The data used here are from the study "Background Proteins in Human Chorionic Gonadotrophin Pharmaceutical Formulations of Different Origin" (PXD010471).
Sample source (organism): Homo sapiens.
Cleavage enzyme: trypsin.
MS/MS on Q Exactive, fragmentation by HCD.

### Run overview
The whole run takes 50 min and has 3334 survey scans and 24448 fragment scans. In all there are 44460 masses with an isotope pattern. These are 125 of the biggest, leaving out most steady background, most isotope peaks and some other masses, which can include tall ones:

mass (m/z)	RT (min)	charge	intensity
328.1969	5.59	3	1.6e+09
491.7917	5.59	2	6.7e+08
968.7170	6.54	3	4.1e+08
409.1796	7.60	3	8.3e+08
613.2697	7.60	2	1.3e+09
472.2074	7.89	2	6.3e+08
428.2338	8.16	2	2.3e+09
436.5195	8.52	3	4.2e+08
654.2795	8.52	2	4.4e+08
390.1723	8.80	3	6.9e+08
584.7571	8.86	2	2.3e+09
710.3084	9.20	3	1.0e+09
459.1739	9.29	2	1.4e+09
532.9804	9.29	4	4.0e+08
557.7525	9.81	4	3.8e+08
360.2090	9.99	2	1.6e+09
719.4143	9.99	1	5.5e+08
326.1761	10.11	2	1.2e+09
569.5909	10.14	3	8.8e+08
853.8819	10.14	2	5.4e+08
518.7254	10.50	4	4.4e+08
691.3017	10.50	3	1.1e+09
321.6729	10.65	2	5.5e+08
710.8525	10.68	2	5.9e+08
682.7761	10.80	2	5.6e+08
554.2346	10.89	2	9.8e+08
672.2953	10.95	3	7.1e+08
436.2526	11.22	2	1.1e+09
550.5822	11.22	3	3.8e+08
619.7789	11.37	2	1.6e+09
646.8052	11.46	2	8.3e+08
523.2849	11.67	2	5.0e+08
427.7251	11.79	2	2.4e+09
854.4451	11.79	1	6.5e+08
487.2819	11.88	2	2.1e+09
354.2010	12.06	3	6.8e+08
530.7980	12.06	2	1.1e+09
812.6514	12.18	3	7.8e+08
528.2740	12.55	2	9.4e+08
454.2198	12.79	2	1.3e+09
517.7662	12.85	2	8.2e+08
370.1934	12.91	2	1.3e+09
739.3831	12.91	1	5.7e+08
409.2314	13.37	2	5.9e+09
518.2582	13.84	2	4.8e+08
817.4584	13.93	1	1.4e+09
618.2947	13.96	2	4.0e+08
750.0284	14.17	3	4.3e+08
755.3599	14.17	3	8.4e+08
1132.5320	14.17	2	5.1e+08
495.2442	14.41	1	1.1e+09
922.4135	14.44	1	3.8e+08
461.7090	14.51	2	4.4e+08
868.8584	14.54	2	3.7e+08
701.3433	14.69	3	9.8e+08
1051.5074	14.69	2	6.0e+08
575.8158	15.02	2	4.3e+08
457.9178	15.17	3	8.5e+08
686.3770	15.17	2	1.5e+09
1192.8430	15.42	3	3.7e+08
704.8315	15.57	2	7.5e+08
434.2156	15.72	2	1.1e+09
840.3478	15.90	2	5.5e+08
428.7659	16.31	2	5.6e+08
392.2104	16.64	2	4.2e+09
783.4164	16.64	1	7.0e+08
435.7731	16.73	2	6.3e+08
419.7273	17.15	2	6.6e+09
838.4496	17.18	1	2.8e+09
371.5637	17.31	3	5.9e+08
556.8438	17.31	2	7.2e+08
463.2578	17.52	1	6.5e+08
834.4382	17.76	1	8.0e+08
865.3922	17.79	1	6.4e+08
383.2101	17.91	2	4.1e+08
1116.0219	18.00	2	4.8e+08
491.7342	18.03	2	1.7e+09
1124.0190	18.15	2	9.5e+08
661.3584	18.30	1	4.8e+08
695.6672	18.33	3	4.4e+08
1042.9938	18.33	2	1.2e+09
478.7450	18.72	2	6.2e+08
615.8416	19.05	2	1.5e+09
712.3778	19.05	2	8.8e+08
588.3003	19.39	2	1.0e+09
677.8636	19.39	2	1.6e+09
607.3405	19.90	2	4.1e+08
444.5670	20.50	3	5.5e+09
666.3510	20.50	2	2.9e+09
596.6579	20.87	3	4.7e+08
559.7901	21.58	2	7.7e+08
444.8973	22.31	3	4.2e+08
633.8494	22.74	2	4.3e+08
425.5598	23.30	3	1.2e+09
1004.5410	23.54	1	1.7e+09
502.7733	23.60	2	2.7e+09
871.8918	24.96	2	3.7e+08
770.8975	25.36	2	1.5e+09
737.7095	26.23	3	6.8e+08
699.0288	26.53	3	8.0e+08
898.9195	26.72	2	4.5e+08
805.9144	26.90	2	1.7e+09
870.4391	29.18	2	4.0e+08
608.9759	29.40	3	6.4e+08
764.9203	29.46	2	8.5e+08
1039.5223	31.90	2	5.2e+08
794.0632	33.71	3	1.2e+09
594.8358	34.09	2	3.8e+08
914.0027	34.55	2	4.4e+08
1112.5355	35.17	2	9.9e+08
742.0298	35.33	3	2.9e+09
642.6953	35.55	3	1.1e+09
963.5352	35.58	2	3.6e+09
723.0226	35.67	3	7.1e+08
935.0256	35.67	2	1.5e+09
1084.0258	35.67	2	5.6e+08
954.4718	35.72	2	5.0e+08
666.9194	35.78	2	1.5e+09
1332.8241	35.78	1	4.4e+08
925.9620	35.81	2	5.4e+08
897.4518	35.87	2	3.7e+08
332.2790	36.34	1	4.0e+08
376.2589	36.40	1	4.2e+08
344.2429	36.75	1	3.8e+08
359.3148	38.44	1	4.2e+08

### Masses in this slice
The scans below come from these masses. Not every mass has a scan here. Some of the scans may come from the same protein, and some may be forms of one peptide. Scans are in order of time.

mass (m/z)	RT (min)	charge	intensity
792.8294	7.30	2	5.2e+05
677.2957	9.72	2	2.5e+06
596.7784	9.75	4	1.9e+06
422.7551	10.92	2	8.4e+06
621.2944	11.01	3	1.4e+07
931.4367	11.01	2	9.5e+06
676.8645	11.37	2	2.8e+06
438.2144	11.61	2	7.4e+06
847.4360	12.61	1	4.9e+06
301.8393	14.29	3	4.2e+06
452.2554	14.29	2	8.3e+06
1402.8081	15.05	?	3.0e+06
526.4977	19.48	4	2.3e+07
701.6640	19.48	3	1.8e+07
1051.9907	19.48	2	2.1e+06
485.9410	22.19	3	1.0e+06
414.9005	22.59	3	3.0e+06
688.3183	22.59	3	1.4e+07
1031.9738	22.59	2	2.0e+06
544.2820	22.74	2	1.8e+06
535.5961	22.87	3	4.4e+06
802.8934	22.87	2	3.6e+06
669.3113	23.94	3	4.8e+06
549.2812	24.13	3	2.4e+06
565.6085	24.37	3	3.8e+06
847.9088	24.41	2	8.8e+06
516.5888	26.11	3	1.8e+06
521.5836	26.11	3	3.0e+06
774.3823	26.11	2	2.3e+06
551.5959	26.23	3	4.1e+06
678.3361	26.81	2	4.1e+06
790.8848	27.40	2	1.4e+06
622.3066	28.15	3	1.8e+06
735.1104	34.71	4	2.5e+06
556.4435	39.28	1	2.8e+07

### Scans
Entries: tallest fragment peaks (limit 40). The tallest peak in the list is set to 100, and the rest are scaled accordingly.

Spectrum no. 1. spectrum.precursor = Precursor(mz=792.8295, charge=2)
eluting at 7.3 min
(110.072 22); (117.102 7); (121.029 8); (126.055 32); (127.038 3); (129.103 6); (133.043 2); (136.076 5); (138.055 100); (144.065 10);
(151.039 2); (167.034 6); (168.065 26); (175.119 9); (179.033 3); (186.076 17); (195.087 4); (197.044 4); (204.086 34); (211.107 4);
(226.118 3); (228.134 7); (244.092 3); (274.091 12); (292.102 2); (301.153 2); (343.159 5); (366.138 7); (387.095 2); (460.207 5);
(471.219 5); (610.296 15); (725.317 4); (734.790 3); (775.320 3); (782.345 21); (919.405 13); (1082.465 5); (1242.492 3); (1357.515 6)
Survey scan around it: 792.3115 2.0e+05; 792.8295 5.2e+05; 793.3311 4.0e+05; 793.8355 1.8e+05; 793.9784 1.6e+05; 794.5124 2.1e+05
Candidate: VQDC(+57.02)YHGDGQSYR
Certainty: 99%
From: Plasminogen (PLG, P00747) (or a close relative)
Ion assignments: 110.072 Imm-H | 133.043 Imm-C(cam) | 136.076 Imm-Y | 175.119 y1 | 211.107 b2-NH3 | 228.134 b2 | 343.159 b3 | 460.207 y8++ | 610.296 y5 | 725.317 y6 | 734.790 y12-NH3++ | 782.345 y7 | 919.405 y8 | 1082.465 y9 | 1242.492 y10 | 1357.515 y11

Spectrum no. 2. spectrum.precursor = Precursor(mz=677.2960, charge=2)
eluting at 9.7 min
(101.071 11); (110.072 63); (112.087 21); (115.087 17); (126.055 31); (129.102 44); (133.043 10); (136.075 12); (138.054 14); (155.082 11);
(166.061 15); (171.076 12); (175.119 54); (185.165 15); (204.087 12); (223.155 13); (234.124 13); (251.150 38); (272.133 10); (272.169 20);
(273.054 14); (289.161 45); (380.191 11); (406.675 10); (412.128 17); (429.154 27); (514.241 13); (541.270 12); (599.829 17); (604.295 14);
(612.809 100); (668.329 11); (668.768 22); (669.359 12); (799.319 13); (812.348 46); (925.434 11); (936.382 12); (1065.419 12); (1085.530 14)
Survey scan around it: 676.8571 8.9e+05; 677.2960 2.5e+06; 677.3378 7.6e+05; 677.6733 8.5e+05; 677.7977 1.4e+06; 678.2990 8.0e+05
Candidate: C(+39.99)ERLPC(+57.02)HENR
Certainty: 75%
Next best: something else - 25%
From: Isoform C of Fibulin-1 (FBLN1, P23142-4), if the peptide is right
Ion assignments: 110.072 Imm-H | 112.087 Imm-R-NH3 | 133.043 Imm-C(cam) | 175.119 y1 | 272.133 y2-NH3 | 273.054 b2 | 289.161 y2 | 406.675 y6++ | 412.128 b3-NH3 | 429.154 b3 | 541.270 y8++ | 799.319 b6 | 812.348 y6 | 925.434 y7 | 936.382 b7 | 1065.419 b8

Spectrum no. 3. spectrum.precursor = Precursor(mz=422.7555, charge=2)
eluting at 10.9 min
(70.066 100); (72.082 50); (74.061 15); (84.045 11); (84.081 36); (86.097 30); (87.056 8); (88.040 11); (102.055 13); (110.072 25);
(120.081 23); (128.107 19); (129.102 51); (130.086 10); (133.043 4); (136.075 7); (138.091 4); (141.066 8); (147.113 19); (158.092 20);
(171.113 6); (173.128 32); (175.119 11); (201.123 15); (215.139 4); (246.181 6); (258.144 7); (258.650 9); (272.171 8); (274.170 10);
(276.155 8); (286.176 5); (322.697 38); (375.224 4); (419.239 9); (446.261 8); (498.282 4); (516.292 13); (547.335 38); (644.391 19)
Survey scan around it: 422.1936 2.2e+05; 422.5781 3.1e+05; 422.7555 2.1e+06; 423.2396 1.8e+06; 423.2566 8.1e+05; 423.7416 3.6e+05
Candidate: VTPPFRK
Certainty: 75%
Next best: something else - 25%
From: IGF-like family receptor 1 (IGFLR1, Q9H665), if the peptide is right
Ion assignments: 70.066 Imm-P | 72.082 Imm-V | 74.061 Imm-T | 84.081 Imm-K-NH3 | 120.081 Imm-F | 129.102 y1-H2O | 130.086 y1-NH3 | 147.113 y1 | 173.128 a2 | 201.123 b2 | 274.170 y4++ | 322.697 y5++ | 498.282 int PPFR | 547.335 y4 | 644.391 y5

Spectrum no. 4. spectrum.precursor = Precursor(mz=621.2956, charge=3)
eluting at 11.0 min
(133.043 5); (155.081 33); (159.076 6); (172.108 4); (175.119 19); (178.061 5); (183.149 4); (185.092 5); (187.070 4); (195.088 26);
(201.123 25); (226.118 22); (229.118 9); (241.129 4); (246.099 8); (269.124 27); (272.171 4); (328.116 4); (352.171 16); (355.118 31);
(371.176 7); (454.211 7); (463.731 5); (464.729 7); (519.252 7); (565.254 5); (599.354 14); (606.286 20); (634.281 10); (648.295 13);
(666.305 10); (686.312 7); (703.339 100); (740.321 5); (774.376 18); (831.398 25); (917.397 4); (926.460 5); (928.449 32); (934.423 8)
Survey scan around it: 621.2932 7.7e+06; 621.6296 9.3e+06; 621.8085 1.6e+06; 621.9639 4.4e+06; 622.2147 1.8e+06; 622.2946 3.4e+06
Candidate: GHC(+57.02)PLTPGNPGAPSSQER
Certainty: 99%
From: IGF-like family receptor 1 (IGFLR1, Q9H665)
Ion assignments: 133.043 Imm-C(cam) | 155.081 int PG | 175.119 y1 | 178.061 b3++ | 185.092 int PS | 195.088 b2 | 226.118 int PGA | 269.124 int PGN | 352.171 y6++ | 355.118 b3 | 371.176 int C(+57.02)PL | 464.729 y9++ | 519.252 y4 | 565.254 b5 | 606.286 y5 | 648.295 b6-H2O | 666.305 b6 | 686.312 y6-NH3 | 703.339 y6 | 774.376 y7 | 831.398 y8 | 917.397 b9-NH3 | 928.449 y9 | 934.423 b9

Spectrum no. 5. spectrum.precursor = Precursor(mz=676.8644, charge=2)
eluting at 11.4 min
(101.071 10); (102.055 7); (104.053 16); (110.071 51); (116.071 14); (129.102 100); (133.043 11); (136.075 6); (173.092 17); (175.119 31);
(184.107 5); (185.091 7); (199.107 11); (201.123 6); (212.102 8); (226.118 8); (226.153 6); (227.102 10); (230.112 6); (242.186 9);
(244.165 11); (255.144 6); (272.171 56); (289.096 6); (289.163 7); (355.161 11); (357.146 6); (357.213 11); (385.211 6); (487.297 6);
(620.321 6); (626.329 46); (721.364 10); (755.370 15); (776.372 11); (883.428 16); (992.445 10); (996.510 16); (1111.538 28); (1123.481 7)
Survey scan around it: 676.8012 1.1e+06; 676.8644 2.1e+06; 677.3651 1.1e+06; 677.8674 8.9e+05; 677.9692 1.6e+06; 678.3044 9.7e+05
Candidate: LKDLQEPQEPR
Certainty: 99%
From: Guanylin (GUCA2A, Q02747)
Ion assignments: 101.071 Imm-Q | 102.055 Imm-E | 175.119 y1 | 242.186 b2 | 255.144 y2-NH3 | 272.171 y2 | 355.161 int QEP | 357.213 b3 | 620.321 y10++ | 626.329 y5 | 755.370 y6 | 883.428 y7 | 996.510 y8 | 1111.538 y9

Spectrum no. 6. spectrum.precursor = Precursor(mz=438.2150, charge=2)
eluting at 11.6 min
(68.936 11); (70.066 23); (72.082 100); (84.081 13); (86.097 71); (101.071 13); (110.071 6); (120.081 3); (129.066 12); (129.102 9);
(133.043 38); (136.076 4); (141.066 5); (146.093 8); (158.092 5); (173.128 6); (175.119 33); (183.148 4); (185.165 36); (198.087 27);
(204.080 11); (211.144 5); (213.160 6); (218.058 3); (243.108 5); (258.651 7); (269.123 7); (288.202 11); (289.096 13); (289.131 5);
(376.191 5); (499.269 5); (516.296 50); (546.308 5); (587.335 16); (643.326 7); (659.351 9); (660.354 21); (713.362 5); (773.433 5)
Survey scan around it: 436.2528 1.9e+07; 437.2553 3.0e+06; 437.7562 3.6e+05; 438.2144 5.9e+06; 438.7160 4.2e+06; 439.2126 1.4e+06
Candidate: AGC(+57.02)APLMR
Certainty: 95%
From: Frizzled-8 (FZD8, Q9H461)
Ion assignments: 70.066 Imm-P | 86.097 Imm-L/I | 101.071 a2 | 129.066 b2 | 133.043 Imm-C(cam) | 158.092 y1-NH3 | 175.119 y1 | 183.148 int PL-CO | 211.144 int PL | 218.058 int GC(+57.02) | 258.651 y4++ | 289.096 b3 | 289.131 y2-NH3 | 499.269 y4-NH3 | 516.296 y4 | 587.335 y5

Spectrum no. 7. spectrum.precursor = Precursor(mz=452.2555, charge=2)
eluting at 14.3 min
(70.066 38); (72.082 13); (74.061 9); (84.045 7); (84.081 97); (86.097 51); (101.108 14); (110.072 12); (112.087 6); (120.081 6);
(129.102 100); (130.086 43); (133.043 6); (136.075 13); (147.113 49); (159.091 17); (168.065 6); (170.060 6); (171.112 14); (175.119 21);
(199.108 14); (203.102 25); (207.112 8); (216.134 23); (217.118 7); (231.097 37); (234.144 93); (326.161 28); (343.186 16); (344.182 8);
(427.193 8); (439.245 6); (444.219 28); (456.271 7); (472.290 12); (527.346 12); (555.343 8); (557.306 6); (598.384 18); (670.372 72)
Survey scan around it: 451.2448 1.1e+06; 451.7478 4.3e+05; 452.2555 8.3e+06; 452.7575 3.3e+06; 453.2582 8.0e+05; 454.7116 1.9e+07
Candidate: WRLVDSK
Certainty: 99%
From: Fatty acid-binding protein 5 (FABP5, Q01469)
Ion assignments: 72.082 Imm-V | 84.081 Imm-K-NH3 | 86.097 Imm-L/I | 101.108 Imm-K | 112.087 Imm-R-NH3 | 129.102 y1-H2O | 130.086 y1-NH3 | 147.113 y1 | 159.091 Imm-W | 216.134 y2-H2O | 217.118 y2-NH3 | 234.144 y2 | 326.161 b2-NH3 | 343.186 b2 | 439.245 b3-NH3 | 456.271 b3 | 527.346 a4 | 555.343 b4 | 670.372 b5

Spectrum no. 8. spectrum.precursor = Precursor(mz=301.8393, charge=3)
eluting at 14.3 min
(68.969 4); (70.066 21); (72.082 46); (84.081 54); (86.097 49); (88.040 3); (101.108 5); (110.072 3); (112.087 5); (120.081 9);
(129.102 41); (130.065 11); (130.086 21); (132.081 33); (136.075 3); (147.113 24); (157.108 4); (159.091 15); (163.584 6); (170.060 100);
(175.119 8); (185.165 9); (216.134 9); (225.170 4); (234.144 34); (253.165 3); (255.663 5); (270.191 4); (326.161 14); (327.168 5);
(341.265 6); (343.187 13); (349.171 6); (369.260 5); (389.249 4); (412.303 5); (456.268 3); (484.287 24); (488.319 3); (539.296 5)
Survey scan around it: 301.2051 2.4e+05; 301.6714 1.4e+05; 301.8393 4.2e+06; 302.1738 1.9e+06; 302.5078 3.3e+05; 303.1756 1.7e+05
Same neutral mass as scan 7, at another charge and at about the same time. Shared peaks include scan 7's b2, b3, y1 and y2.
Candidate: WRLVDSK
Certainty: 99%
From: Fatty acid-binding protein 5 (FABP5, Q01469)
Ion assignments: 72.082 Imm-V | 84.081 Imm-K-NH3 | 86.097 Imm-L/I | 88.040 Imm-D | 101.108 Imm-K | 112.087 Imm-R-NH3 | 129.102 y1-H2O | 130.086 y1-NH3 | 147.113 y1 | 159.091 Imm-W | 163.584 b2-NH3++ | 216.134 y2-H2O | 234.144 y2 | 326.161 b2-NH3 | 343.187 b2 | 349.171 y3 | 369.260 int RLV | 456.268 b3 | 484.287 int RLVD

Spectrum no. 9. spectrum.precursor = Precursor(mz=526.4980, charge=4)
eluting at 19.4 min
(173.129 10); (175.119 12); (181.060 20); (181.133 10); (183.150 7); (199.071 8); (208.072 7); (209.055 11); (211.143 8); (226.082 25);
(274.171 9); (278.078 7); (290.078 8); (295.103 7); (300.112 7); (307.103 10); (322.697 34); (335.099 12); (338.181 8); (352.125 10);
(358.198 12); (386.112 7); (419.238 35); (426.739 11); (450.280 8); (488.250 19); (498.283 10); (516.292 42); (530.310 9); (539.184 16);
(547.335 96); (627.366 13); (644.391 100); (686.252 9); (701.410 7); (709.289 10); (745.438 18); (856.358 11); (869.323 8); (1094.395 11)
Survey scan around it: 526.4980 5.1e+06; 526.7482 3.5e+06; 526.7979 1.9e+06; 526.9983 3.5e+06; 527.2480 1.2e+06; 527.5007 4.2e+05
Candidate: ENC(+57.02)GLNDHGDFVTPPFRK
Certainty: 60%
Next best: something else - 40%
From: IGF-like family receptor 1 (IGFLR1, Q9H665), if the peptide is right
Ion assignments: 226.082 b2-H2O | 274.171 y4++ | 322.697 y5++ | 386.112 b3-H2O | 450.280 y3 | 498.283 int PPFR | 530.310 y4-NH3 | 547.335 y4 | 627.366 y5-NH3 | 644.391 y5 | 745.438 y6 | 1094.395 b10-H2O

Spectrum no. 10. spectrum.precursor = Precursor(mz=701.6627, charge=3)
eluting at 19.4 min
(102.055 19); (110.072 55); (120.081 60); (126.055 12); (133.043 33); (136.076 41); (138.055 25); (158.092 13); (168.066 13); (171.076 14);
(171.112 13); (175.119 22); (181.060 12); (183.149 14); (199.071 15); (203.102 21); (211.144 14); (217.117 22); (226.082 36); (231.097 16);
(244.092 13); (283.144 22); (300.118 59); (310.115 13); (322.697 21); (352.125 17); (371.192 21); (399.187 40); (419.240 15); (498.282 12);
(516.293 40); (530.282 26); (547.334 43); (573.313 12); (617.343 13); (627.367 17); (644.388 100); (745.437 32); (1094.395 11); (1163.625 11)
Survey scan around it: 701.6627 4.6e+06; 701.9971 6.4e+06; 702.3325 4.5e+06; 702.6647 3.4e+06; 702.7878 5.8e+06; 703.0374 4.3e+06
Candidate: ENC(+57.02)GLNDHGDFVTPPFRK
Certainty: 90%
From: IGF-like family receptor 1 (IGFLR1, Q9H665)
Ion assignments: 102.055 a1 | 110.072 Imm-H | 120.081 Imm-F | 133.043 Imm-C(cam) | 171.112 int GL | 226.082 b2-H2O | 244.092 b2 | 310.115 int DHG | 322.697 y5++ | 498.282 int PPFR | 547.334 y4 | 573.313 y10-H2O++ | 627.367 y5-NH3 | 644.388 y5 | 745.437 y6 | 1094.395 b10-H2O | 1163.625 y10

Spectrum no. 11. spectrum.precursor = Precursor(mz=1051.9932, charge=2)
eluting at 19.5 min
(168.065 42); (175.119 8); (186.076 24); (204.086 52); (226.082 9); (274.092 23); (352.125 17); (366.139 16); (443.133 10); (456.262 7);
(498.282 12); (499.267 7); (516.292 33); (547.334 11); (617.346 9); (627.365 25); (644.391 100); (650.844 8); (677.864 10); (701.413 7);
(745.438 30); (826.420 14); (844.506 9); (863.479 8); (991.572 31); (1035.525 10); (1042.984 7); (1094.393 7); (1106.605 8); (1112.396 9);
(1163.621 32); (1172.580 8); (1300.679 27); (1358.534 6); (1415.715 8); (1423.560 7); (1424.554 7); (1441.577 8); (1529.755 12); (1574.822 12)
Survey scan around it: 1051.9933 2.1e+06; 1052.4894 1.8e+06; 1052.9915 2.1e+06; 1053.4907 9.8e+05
The same neutral mass as scan 10, in a different charge state and at about the same time. Recurring here: scan 10's y4, y5, y6 and y10.
Candidate: ENC(+57.02)GLNDHGDFVTPPFRK
Certainty: 99%
From: IGF-like family receptor 1 (IGFLR1, Q9H665)
Ion assignments: 226.082 b2-H2O | 443.133 b4-H2O | 498.282 int PPFR | 547.334 y4 | 627.365 y5-NH3 | 644.391 y5 | 650.844 y11++ | 745.438 y6 | 844.506 y7 | 991.572 y8 | 1042.984 precursor-H2O++ | 1094.393 b10-H2O | 1106.605 y9 | 1112.396 b10 | 1163.621 y10 | 1300.679 y11 | 1358.534 b12 | 1415.715 y12 | 1441.577 b13-H2O | 1529.755 y13

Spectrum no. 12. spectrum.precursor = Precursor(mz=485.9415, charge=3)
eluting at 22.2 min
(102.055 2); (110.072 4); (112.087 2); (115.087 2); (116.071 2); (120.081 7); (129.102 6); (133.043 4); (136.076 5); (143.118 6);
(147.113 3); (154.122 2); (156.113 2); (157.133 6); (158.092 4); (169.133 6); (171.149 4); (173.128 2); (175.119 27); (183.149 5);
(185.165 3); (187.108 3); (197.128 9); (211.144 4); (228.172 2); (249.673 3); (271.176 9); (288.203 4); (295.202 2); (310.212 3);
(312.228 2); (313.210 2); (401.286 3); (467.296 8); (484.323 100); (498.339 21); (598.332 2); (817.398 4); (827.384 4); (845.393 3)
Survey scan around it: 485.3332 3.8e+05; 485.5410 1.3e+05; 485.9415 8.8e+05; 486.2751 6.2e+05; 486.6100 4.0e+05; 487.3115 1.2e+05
Candidate: VLRDGGC(+57.02)SLPILR
Certainty: 99%
From: Latent-transforming growth factor beta-binding protein 4 (LTBP4, Q8N2S1)
Ion assignments: 112.087 Imm-R-NH3 | 133.043 Imm-C(cam) | 158.092 y1-NH3 | 175.119 y1 | 185.165 a2 | 249.673 y4++ | 271.176 y2-NH3 | 288.203 y2 | 401.286 y3 | 498.339 y4 | 598.332 b6 | 817.398 a8 | 827.384 b8-H2O | 845.393 b8

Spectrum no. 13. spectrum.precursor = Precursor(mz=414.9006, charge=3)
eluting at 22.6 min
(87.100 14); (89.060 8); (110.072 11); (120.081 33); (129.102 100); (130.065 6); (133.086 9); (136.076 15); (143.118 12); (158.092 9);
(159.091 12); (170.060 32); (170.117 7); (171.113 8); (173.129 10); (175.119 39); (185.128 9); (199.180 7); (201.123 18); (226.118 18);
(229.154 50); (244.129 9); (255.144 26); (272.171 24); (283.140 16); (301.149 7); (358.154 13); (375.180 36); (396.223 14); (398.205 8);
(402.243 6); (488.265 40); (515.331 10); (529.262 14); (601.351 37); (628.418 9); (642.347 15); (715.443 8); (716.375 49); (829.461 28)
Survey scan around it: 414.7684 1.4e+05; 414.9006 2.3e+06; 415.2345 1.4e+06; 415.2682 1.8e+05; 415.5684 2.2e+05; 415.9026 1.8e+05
Candidate: IGDKLDIICPR
Certainty: 99%
From: Ephrin-B1 (EFNB1, P98172)
Ion assignments: 143.118 a2 | 158.092 y1-NH3 | 171.113 b2 | 175.119 y1 | 244.129 int DK | 255.144 y2-NH3 | 272.171 y2 | 301.149 int GDK | 358.154 y3-NH3 | 375.180 y3 | 396.223 b4-H2O | 488.265 y4 | 601.351 y5 | 642.347 b6 | 716.375 y6 | 829.461 y7

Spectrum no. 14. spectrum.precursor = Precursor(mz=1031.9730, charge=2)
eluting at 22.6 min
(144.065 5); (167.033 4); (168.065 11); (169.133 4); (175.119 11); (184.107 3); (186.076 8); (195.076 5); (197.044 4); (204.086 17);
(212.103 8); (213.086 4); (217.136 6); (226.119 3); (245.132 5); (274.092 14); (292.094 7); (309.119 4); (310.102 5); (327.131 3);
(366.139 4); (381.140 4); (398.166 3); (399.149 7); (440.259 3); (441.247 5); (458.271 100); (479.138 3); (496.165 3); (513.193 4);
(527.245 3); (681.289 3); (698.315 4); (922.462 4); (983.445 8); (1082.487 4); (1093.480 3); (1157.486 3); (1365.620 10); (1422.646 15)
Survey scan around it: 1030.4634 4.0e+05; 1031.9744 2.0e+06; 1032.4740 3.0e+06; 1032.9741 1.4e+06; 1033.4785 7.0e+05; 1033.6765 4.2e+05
Candidate: NPDADKGPWC(+57.02)FTTDPSVR
Certainty: 99%
From: Plasminogen (PLG, P00747)
Ion assignments: 175.119 y1 | 184.107 a2 | 195.076 b2-NH3 | 212.103 b2 | 213.086 int PD | 309.119 b3-H2O | 310.102 b3-NH3 | 327.131 b3 | 381.140 b4-NH3 | 398.166 b4 | 399.149 int PDAD | 440.259 y4-H2O | 441.247 y4-NH3 | 458.271 y4 | 496.165 b5-NH3 | 513.193 b5 | 527.245 int PDADK | 681.289 b7-NH3 | 698.315 b7 | 922.462 y8 | 1082.487 y9 | 1365.620 y11 | 1422.646 y12

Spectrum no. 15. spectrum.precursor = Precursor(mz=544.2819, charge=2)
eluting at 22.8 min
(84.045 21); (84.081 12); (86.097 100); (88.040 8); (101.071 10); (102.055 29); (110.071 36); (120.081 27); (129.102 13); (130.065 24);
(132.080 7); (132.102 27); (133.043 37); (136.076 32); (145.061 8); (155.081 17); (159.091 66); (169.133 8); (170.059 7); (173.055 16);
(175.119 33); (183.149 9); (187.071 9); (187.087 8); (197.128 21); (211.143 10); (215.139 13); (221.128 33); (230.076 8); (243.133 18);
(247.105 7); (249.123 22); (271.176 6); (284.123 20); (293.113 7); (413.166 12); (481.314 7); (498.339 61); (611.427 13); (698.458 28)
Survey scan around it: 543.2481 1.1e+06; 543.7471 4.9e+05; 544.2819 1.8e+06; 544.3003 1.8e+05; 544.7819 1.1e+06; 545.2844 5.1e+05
Against scan 12, this peptide measures about 368.25 Da lighter. The peaks in common include scan 12's y1 and y4. Moved by the same mass: that scan's b6 to 230.076 (b3 here).
Candidate: DGGC(+57.02)SLPILR
Certainty: 99%
From: Latent-transforming growth factor beta-binding protein 4 (LTBP4, Q8N2S1)
Ion assignments: 86.097 Imm-L/I | 88.040 a1 | 133.043 Imm-C(cam) | 145.061 a2 | 173.055 b2 | 175.119 y1 | 230.076 b3 | 271.176 y2-NH3 | 481.314 y4-NH3 | 498.339 y4 | 611.427 y5 | 698.458 y6

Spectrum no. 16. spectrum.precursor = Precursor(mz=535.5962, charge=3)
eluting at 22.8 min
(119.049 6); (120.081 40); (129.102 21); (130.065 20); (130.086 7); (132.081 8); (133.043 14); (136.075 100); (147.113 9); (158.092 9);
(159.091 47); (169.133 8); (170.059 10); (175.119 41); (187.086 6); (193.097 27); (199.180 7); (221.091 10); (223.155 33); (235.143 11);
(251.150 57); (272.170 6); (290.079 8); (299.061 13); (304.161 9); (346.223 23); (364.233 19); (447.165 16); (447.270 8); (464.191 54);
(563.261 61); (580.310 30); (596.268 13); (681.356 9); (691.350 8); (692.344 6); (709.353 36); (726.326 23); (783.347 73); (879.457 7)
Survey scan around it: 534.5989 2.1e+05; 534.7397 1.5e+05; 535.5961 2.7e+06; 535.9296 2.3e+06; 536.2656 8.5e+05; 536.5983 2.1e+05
Candidate: HLITDELGYVC(+57.02)ER
Certainty: 99%
From: SREBP regulating gene protein (SPRING1, Q9H741)
Ion assignments: 133.043 Imm-C(cam) | 136.075 Imm-Y | 158.092 y1-NH3 | 175.119 y1 | 193.097 int GY-CO | 221.091 int GY | 223.155 a2 | 251.150 b2 | 290.079 int C(+57.02)E | 304.161 y2 | 346.223 b3-H2O | 364.233 b3 | 447.165 y3-NH3 | 447.270 b4-H2O | 464.191 y3 | 563.261 y4 | 580.310 b5 | 681.356 a6 | 691.350 b6-H2O | 709.353 b6 | 726.326 y5 | 783.347 y6 | 879.457 b8

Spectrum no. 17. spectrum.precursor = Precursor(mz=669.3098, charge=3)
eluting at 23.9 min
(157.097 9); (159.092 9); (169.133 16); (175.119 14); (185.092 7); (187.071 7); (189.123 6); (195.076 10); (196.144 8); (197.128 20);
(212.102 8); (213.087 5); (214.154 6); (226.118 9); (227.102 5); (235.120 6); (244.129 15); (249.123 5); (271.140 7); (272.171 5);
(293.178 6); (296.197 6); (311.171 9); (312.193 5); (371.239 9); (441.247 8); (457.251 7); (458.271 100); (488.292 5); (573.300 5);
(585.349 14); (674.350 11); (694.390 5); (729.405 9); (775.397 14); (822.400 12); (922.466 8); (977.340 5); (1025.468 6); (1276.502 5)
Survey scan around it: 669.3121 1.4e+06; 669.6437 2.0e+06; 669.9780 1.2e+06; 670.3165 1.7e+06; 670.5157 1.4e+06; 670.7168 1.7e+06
Relative to scan 14, this peptide measures about 57.02 Da lighter. The peaks in common include scan 14's b2, y1, y4 and y8. Shifted by that mass: that scan's y9 to 1025.468.
Candidate: NPDADKGPWCFTTDPSVR
Certainty: 90%
From: Plasminogen (PLG, P00747)
Ion assignments: 157.097 int PS-CO | 159.092 Imm-W | 175.119 y1 | 185.092 int PS | 187.071 int DA | 195.076 b2-NH3 | 212.102 b2 | 213.087 int PD | 244.129 int DK | 249.123 int FT | 441.247 y4-NH3 | 458.271 y4 | 573.300 y5 | 674.350 y6 | 775.397 y7 | 922.466 y8 | 1025.468 y9

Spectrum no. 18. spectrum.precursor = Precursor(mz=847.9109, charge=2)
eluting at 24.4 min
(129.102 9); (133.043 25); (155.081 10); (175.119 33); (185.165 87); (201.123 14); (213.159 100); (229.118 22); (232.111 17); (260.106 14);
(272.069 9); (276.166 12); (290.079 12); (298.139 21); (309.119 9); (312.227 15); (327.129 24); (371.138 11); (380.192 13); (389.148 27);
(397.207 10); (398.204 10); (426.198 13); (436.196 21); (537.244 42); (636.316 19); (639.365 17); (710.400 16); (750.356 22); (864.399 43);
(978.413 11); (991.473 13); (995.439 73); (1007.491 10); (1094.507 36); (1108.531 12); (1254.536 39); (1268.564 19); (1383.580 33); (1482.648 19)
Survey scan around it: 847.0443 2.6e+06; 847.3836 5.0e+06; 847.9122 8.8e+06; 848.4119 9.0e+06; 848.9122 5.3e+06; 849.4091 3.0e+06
Candidate: LVVEC(+57.02)VMNNVTC(+57.02)TR
Certainty: 99%
From: Fatty acid-binding protein 5 (FABP5, Q01469)
Ion assignments: 133.043 Imm-C(cam) | 175.119 y1 | 185.165 a2 | 201.123 int VT | 213.159 b2 | 229.118 int VE | 232.111 int C(+57.02)V-CO | 260.106 int C(+57.02)V | 272.069 int EC(+57.02)-H2O | 276.166 y2 | 290.079 int EC(+57.02) | 312.227 b3 | 371.138 int VEC(+57.02)-H2O | 389.148 int VEC(+57.02) | 436.196 y3 | 537.244 y4 | 636.316 y5 | 750.356 y6 | 864.399 y7 | 978.413 y8-NH3 | 995.439 y8 | 1094.507 y9 | 1254.536 y10 | 1383.580 y11 | 1482.648 y12

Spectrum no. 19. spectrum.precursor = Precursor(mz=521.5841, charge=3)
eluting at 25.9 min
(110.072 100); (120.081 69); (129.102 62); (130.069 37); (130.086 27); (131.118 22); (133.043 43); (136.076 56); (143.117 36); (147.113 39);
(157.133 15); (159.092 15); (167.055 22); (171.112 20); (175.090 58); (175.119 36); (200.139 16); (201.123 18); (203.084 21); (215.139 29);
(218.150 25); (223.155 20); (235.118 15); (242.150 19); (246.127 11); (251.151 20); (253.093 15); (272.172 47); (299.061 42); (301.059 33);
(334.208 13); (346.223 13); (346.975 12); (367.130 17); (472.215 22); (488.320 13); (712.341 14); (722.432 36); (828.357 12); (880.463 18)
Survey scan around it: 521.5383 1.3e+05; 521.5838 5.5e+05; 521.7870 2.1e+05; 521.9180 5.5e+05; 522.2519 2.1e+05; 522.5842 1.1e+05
Candidate: MAVEDHFELC(+57.02)LAK
Certainty: 85%
Next best: something else - 15%
From: SREBP regulating gene protein (SPRING1, Q9H741)
Ion assignments: 110.072 Imm-H | 120.081 Imm-F | 129.102 y1-H2O | 130.086 y1-NH3 | 133.043 Imm-C(cam) | 147.113 y1 | 175.090 a2 | 200.139 y2-H2O | 201.123 y2-NH3 | 203.084 b2 | 218.150 y2 | 880.463 y7

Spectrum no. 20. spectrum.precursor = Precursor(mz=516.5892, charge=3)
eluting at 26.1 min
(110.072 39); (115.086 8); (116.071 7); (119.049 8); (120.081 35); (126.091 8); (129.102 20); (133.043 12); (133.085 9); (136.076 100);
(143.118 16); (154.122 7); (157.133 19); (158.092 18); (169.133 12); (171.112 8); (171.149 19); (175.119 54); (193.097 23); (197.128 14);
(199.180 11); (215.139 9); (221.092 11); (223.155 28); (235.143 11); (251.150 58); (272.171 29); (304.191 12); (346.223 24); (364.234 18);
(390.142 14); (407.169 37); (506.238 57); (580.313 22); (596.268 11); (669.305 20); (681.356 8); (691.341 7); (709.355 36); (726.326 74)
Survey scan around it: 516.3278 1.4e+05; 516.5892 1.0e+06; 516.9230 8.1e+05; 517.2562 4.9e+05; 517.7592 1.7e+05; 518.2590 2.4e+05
Against scan 16, the neutral mass is about 57.02 Da lighter. Recurring here: scan 16's b2, b3, b5, b6 and y1. Shifted by that mass: that scan's y3 to 407.169, y4 to 506.238, y5 to 669.305, y6 to 726.326.
Candidate: HLITDELGYVCER
Certainty: 99%
From: SREBP regulating gene protein (SPRING1, Q9H741)
Ion assignments: 110.072 Imm-H | 136.076 Imm-Y | 143.118 int LG-CO | 158.092 y1-NH3 | 171.112 int LG | 175.119 y1 | 193.097 int GY-CO | 197.128 int IT-H2O | 215.139 int IT | 221.092 int GY | 223.155 a2 | 251.150 b2 | 346.223 b3-H2O | 364.234 b3 | 390.142 y3-NH3 | 407.169 y3 | 506.238 y4 | 580.313 b5 | 669.305 y5 | 681.356 a6 | 691.341 b6-H2O | 709.355 b6 | 726.326 y6

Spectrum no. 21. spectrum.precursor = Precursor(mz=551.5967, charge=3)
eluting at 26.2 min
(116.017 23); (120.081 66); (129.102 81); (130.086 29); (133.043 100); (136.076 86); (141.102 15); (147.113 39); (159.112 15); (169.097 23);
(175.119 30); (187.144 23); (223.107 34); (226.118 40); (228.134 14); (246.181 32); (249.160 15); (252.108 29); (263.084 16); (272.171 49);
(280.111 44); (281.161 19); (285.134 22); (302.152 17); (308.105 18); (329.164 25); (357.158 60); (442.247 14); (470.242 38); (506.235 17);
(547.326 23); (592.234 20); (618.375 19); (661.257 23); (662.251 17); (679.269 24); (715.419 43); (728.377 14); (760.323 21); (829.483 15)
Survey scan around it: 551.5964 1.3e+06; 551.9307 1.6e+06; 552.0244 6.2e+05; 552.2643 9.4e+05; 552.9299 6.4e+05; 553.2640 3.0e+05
Candidate: C(+57.02)FFHSVC(+57.02)PAGMIVK
Certainty: 99%
From: Tumor necrosis factor receptor superfamily member 8 (TNFRSF8, P28908)
Ion assignments: 120.081 Imm-F | 129.102 y1-H2O | 130.086 y1-NH3 | 133.043 a1 | 147.113 y1 | 226.118 int PAG | 246.181 y2 | 280.111 a2 | 302.152 int GMI | 308.105 b2 | 357.158 int VC(+57.02)P | 470.242 int PAGMI | 547.326 y5 | 592.234 b4 | 661.257 b5-H2O | 679.269 b5 | 715.419 y7 | 760.323 b6-H2O

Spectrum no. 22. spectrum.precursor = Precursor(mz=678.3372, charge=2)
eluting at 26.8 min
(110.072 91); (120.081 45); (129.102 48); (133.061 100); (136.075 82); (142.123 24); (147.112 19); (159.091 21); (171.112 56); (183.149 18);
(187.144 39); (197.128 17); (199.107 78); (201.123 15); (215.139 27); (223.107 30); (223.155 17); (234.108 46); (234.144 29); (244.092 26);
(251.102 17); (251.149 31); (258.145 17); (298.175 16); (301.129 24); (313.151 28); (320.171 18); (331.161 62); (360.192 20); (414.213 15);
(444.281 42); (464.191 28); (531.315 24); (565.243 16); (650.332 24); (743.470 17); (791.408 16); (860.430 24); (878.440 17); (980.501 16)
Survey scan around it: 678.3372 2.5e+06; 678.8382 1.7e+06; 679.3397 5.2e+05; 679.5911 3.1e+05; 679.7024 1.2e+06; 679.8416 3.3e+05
Candidate: ITYYHLSFPTN
Certainty: 99%
From: Isoform C of Fibulin-1 (FBLN1, P23142-4)
Ion assignments: 110.072 Imm-H | 120.081 Imm-F | 133.061 y1 | 136.075 Imm-Y | 171.112 int PT-CO | 187.144 a2 | 197.128 b2-H2O | 199.107 int PT | 201.123 int LS | 215.139 b2 | 223.155 int HL-CO | 234.108 y2 | 251.149 int HL | 301.129 int YH | 313.151 y3-H2O | 331.161 y3 | 360.192 b3-H2O | 414.213 int YHL | 464.191 int YYH | 565.243 int TYYH | 791.408 b6 | 860.430 b7-H2O | 878.440 b7

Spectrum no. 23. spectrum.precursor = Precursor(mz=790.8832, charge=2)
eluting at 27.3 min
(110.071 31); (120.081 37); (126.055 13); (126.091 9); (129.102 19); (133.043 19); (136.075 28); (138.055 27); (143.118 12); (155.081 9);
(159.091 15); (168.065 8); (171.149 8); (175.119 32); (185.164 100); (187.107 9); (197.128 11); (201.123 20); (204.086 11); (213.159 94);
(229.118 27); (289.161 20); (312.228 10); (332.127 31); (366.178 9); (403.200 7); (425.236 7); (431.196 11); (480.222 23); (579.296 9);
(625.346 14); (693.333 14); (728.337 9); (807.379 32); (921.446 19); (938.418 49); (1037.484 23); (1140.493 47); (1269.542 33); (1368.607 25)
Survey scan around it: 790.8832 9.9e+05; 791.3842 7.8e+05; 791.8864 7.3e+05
Relative to scan 18, this peptide measures about 114.06 Da lighter. Recurring here: scan 18's b2, b3 and y1. Shifted by that mass: scan 18's y10 to 1140.493, y11 to 1269.542, y12 to 1368.607.
Candidate: LVVECVMNNVTCTR
Certainty: 99%
From: Fatty acid-binding protein 5 (FABP5, Q01469)
Ion assignments: 175.119 y1 | 185.164 a2 | 201.123 int VT | 213.159 b2 | 229.118 int VE | 312.228 b3 | 332.127 int VEC | 431.196 int VVEC | 480.222 y4 | 579.296 y5 | 693.333 y6 | 807.379 y7 | 938.418 y8 | 1037.484 y9 | 1140.493 y10 | 1269.542 y11 | 1368.607 y12

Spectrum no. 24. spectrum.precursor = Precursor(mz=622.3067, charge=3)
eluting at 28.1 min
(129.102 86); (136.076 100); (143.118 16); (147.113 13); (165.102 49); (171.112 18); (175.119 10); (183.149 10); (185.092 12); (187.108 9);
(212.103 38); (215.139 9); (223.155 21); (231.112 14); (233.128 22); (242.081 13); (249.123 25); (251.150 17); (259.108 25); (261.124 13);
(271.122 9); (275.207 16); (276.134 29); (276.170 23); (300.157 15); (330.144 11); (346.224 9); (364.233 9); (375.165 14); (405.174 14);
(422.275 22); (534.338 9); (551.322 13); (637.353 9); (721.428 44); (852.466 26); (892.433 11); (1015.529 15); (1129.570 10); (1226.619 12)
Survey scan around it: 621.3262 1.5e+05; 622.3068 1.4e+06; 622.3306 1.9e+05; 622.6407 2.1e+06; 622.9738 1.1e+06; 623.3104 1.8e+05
Candidate: FQEFSPNYMGLEFKK
Certainty: 99%
From: Ephrin-B1 (EFNB1, P98172)
Ion assignments: 129.102 y1-H2O | 136.076 Imm-Y | 143.118 int GL-CO | 147.113 y1 | 171.112 int GL | 185.092 int SP | 212.103 int PN | 259.108 b2-NH3 | 275.207 y2 | 276.134 b2 | 276.170 int FK | 300.157 int GLE | 375.165 int PNY | 405.174 b3 | 422.275 y3 | 551.322 y4 | 721.428 y6 | 852.466 y7 | 1015.529 y8 | 1129.570 y9 | 1226.619 y10

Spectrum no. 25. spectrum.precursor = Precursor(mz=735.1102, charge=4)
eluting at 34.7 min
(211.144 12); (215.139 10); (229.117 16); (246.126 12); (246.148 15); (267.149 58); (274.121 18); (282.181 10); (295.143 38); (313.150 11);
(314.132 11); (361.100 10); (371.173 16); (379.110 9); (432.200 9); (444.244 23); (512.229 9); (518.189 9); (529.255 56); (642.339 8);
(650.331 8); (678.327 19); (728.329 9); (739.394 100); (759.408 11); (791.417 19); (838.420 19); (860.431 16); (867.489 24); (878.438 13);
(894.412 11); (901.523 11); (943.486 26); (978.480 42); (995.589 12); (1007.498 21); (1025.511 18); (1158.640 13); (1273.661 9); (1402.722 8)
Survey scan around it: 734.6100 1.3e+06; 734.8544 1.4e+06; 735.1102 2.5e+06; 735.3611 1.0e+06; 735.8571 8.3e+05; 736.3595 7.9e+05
Candidate: FFLC(+57.02)SMYTPIC(+57.02)LEDYKKPLPPC(+57.02)R picked at isotope +2
Certainty: 99%
From: Frizzled-8 (FZD8, Q9H461)
Ion assignments: 211.144 int PI | 246.126 int LC(+57.02)-CO | 267.149 a2 | 274.121 int LC(+57.02) | 295.143 b2 | 361.100 int C(+57.02)SM-H2O | 371.173 int PIC(+57.02) | 379.110 int C(+57.02)SM | 432.200 y3 | 512.229 y4-NH3 | 518.189 int C(+57.02)LED | 529.255 y4 | 642.339 y5 | 728.329 int PIC(+57.02)LED | 739.394 y6 | 838.420 y13++ | 867.489 y7 | 943.486 y15++ | 995.589 y8 | 1158.640 y9 | 1273.661 y10 | 1402.722 y11

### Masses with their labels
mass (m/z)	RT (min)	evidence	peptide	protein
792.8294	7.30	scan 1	VQDC(+57.02)YHGDGQSYR	PLG (or a close relative)
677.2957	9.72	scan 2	C(+39.99)ERLPC(+57.02)HENR (uncertain)	FBLN1, if the peptide is right
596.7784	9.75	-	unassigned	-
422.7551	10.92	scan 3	VTPPFRK (uncertain)	IGFLR1, if the peptide is right
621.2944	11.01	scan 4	GHC(+57.02)PLTPGNPGAPSSQER	IGFLR1
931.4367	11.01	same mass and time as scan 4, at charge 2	GHC(+57.02)PLTPGNPGAPSSQER	IGFLR1
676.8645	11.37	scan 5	LKDLQEPQEPR	GUCA2A
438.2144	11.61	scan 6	AGC(+57.02)APLMR	FZD8
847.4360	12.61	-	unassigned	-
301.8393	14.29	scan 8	WRLVDSK	FABP5
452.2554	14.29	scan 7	WRLVDSK	FABP5
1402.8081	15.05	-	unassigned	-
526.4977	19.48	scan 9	ENC(+57.02)GLNDHGDFVTPPFRK (uncertain)	IGFLR1, if the peptide is right
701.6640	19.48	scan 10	ENC(+57.02)GLNDHGDFVTPPFRK	IGFLR1
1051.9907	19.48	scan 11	ENC(+57.02)GLNDHGDFVTPPFRK	IGFLR1
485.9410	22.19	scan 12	VLRDGGC(+57.02)SLPILR	LTBP4
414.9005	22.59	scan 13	IGDKLDIICPR	EFNB1
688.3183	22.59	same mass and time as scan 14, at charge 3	NPDADKGPWC(+57.02)FTTDPSVR	PLG
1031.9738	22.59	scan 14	NPDADKGPWC(+57.02)FTTDPSVR	PLG
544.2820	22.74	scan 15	DGGC(+57.02)SLPILR	LTBP4
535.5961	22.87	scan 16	HLITDELGYVC(+57.02)ER	SPRING1
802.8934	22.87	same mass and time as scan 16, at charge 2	HLITDELGYVC(+57.02)ER	SPRING1
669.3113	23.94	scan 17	NPDADKGPWCFTTDPSVR	PLG
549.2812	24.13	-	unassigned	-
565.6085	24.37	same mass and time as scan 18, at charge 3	LVVEC(+57.02)VMNNVTC(+57.02)TR	FABP5
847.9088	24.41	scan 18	LVVEC(+57.02)VMNNVTC(+57.02)TR	FABP5
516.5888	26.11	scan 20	HLITDELGYVCER	SPRING1
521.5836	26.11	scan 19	MAVEDHFELC(+57.02)LAK	SPRING1
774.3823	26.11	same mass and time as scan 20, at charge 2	HLITDELGYVCER	SPRING1
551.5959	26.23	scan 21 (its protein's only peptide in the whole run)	C(+57.02)FFHSVC(+57.02)PAGMIVK	TNFRSF8 (rests on one peptide)
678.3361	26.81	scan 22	ITYYHLSFPTN	FBLN1
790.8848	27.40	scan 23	LVVECVMNNVTCTR	FABP5
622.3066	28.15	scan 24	FQEFSPNYMGLEFKK	EFNB1
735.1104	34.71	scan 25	FFLC(+57.02)SMYTPIC(+57.02)LEDYKKPLPPC(+57.02)R picked at isotope +2	FZD8
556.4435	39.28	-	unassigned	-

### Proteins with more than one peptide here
- Scans 1, 14 and 17: 2 peptides of Plasminogen (PLG, P00747). These scans cover residues 374-386 and 428-445 of its 810 residues. 1 of the peptides could also come from a close relative.
- Scans 4, 10 and 11: 2 peptides of IGF-like family receptor 1 (IGFLR1, Q9H665). These scans cover residues 58-75 and 121-138 of its 355 residues. Scans 3 and 9 may belong here too.
- Scans 6 and 25: 2 peptides of Frizzled-8 (FZD8, Q9H461). These scans cover residues 86-108 and 116-123 of its 694 residues.
- Scans 7, 8, 18 and 23: 2 peptides of Fatty acid-binding protein 5 (FABP5, Q01469). These scans cover residues 11-17 and 116-129 of its 135 residues.
- Scans 12 and 15: 2 peptides of Latent-transforming growth factor beta-binding protein 4 (LTBP4, Q8N2S1). These scans cover residues 412-424 of its 1624 residues.
- Scans 13 and 24: 2 peptides of Ephrin-B1 (EFNB1, P98172). These scans cover residues 56-66 and 114-128 of its 346 residues.
- Scans 16, 19 and 20: 2 peptides of SREBP regulating gene protein (SPRING1, Q9H741). These scans cover residues 83-95 and 160-172 of its 205 residues.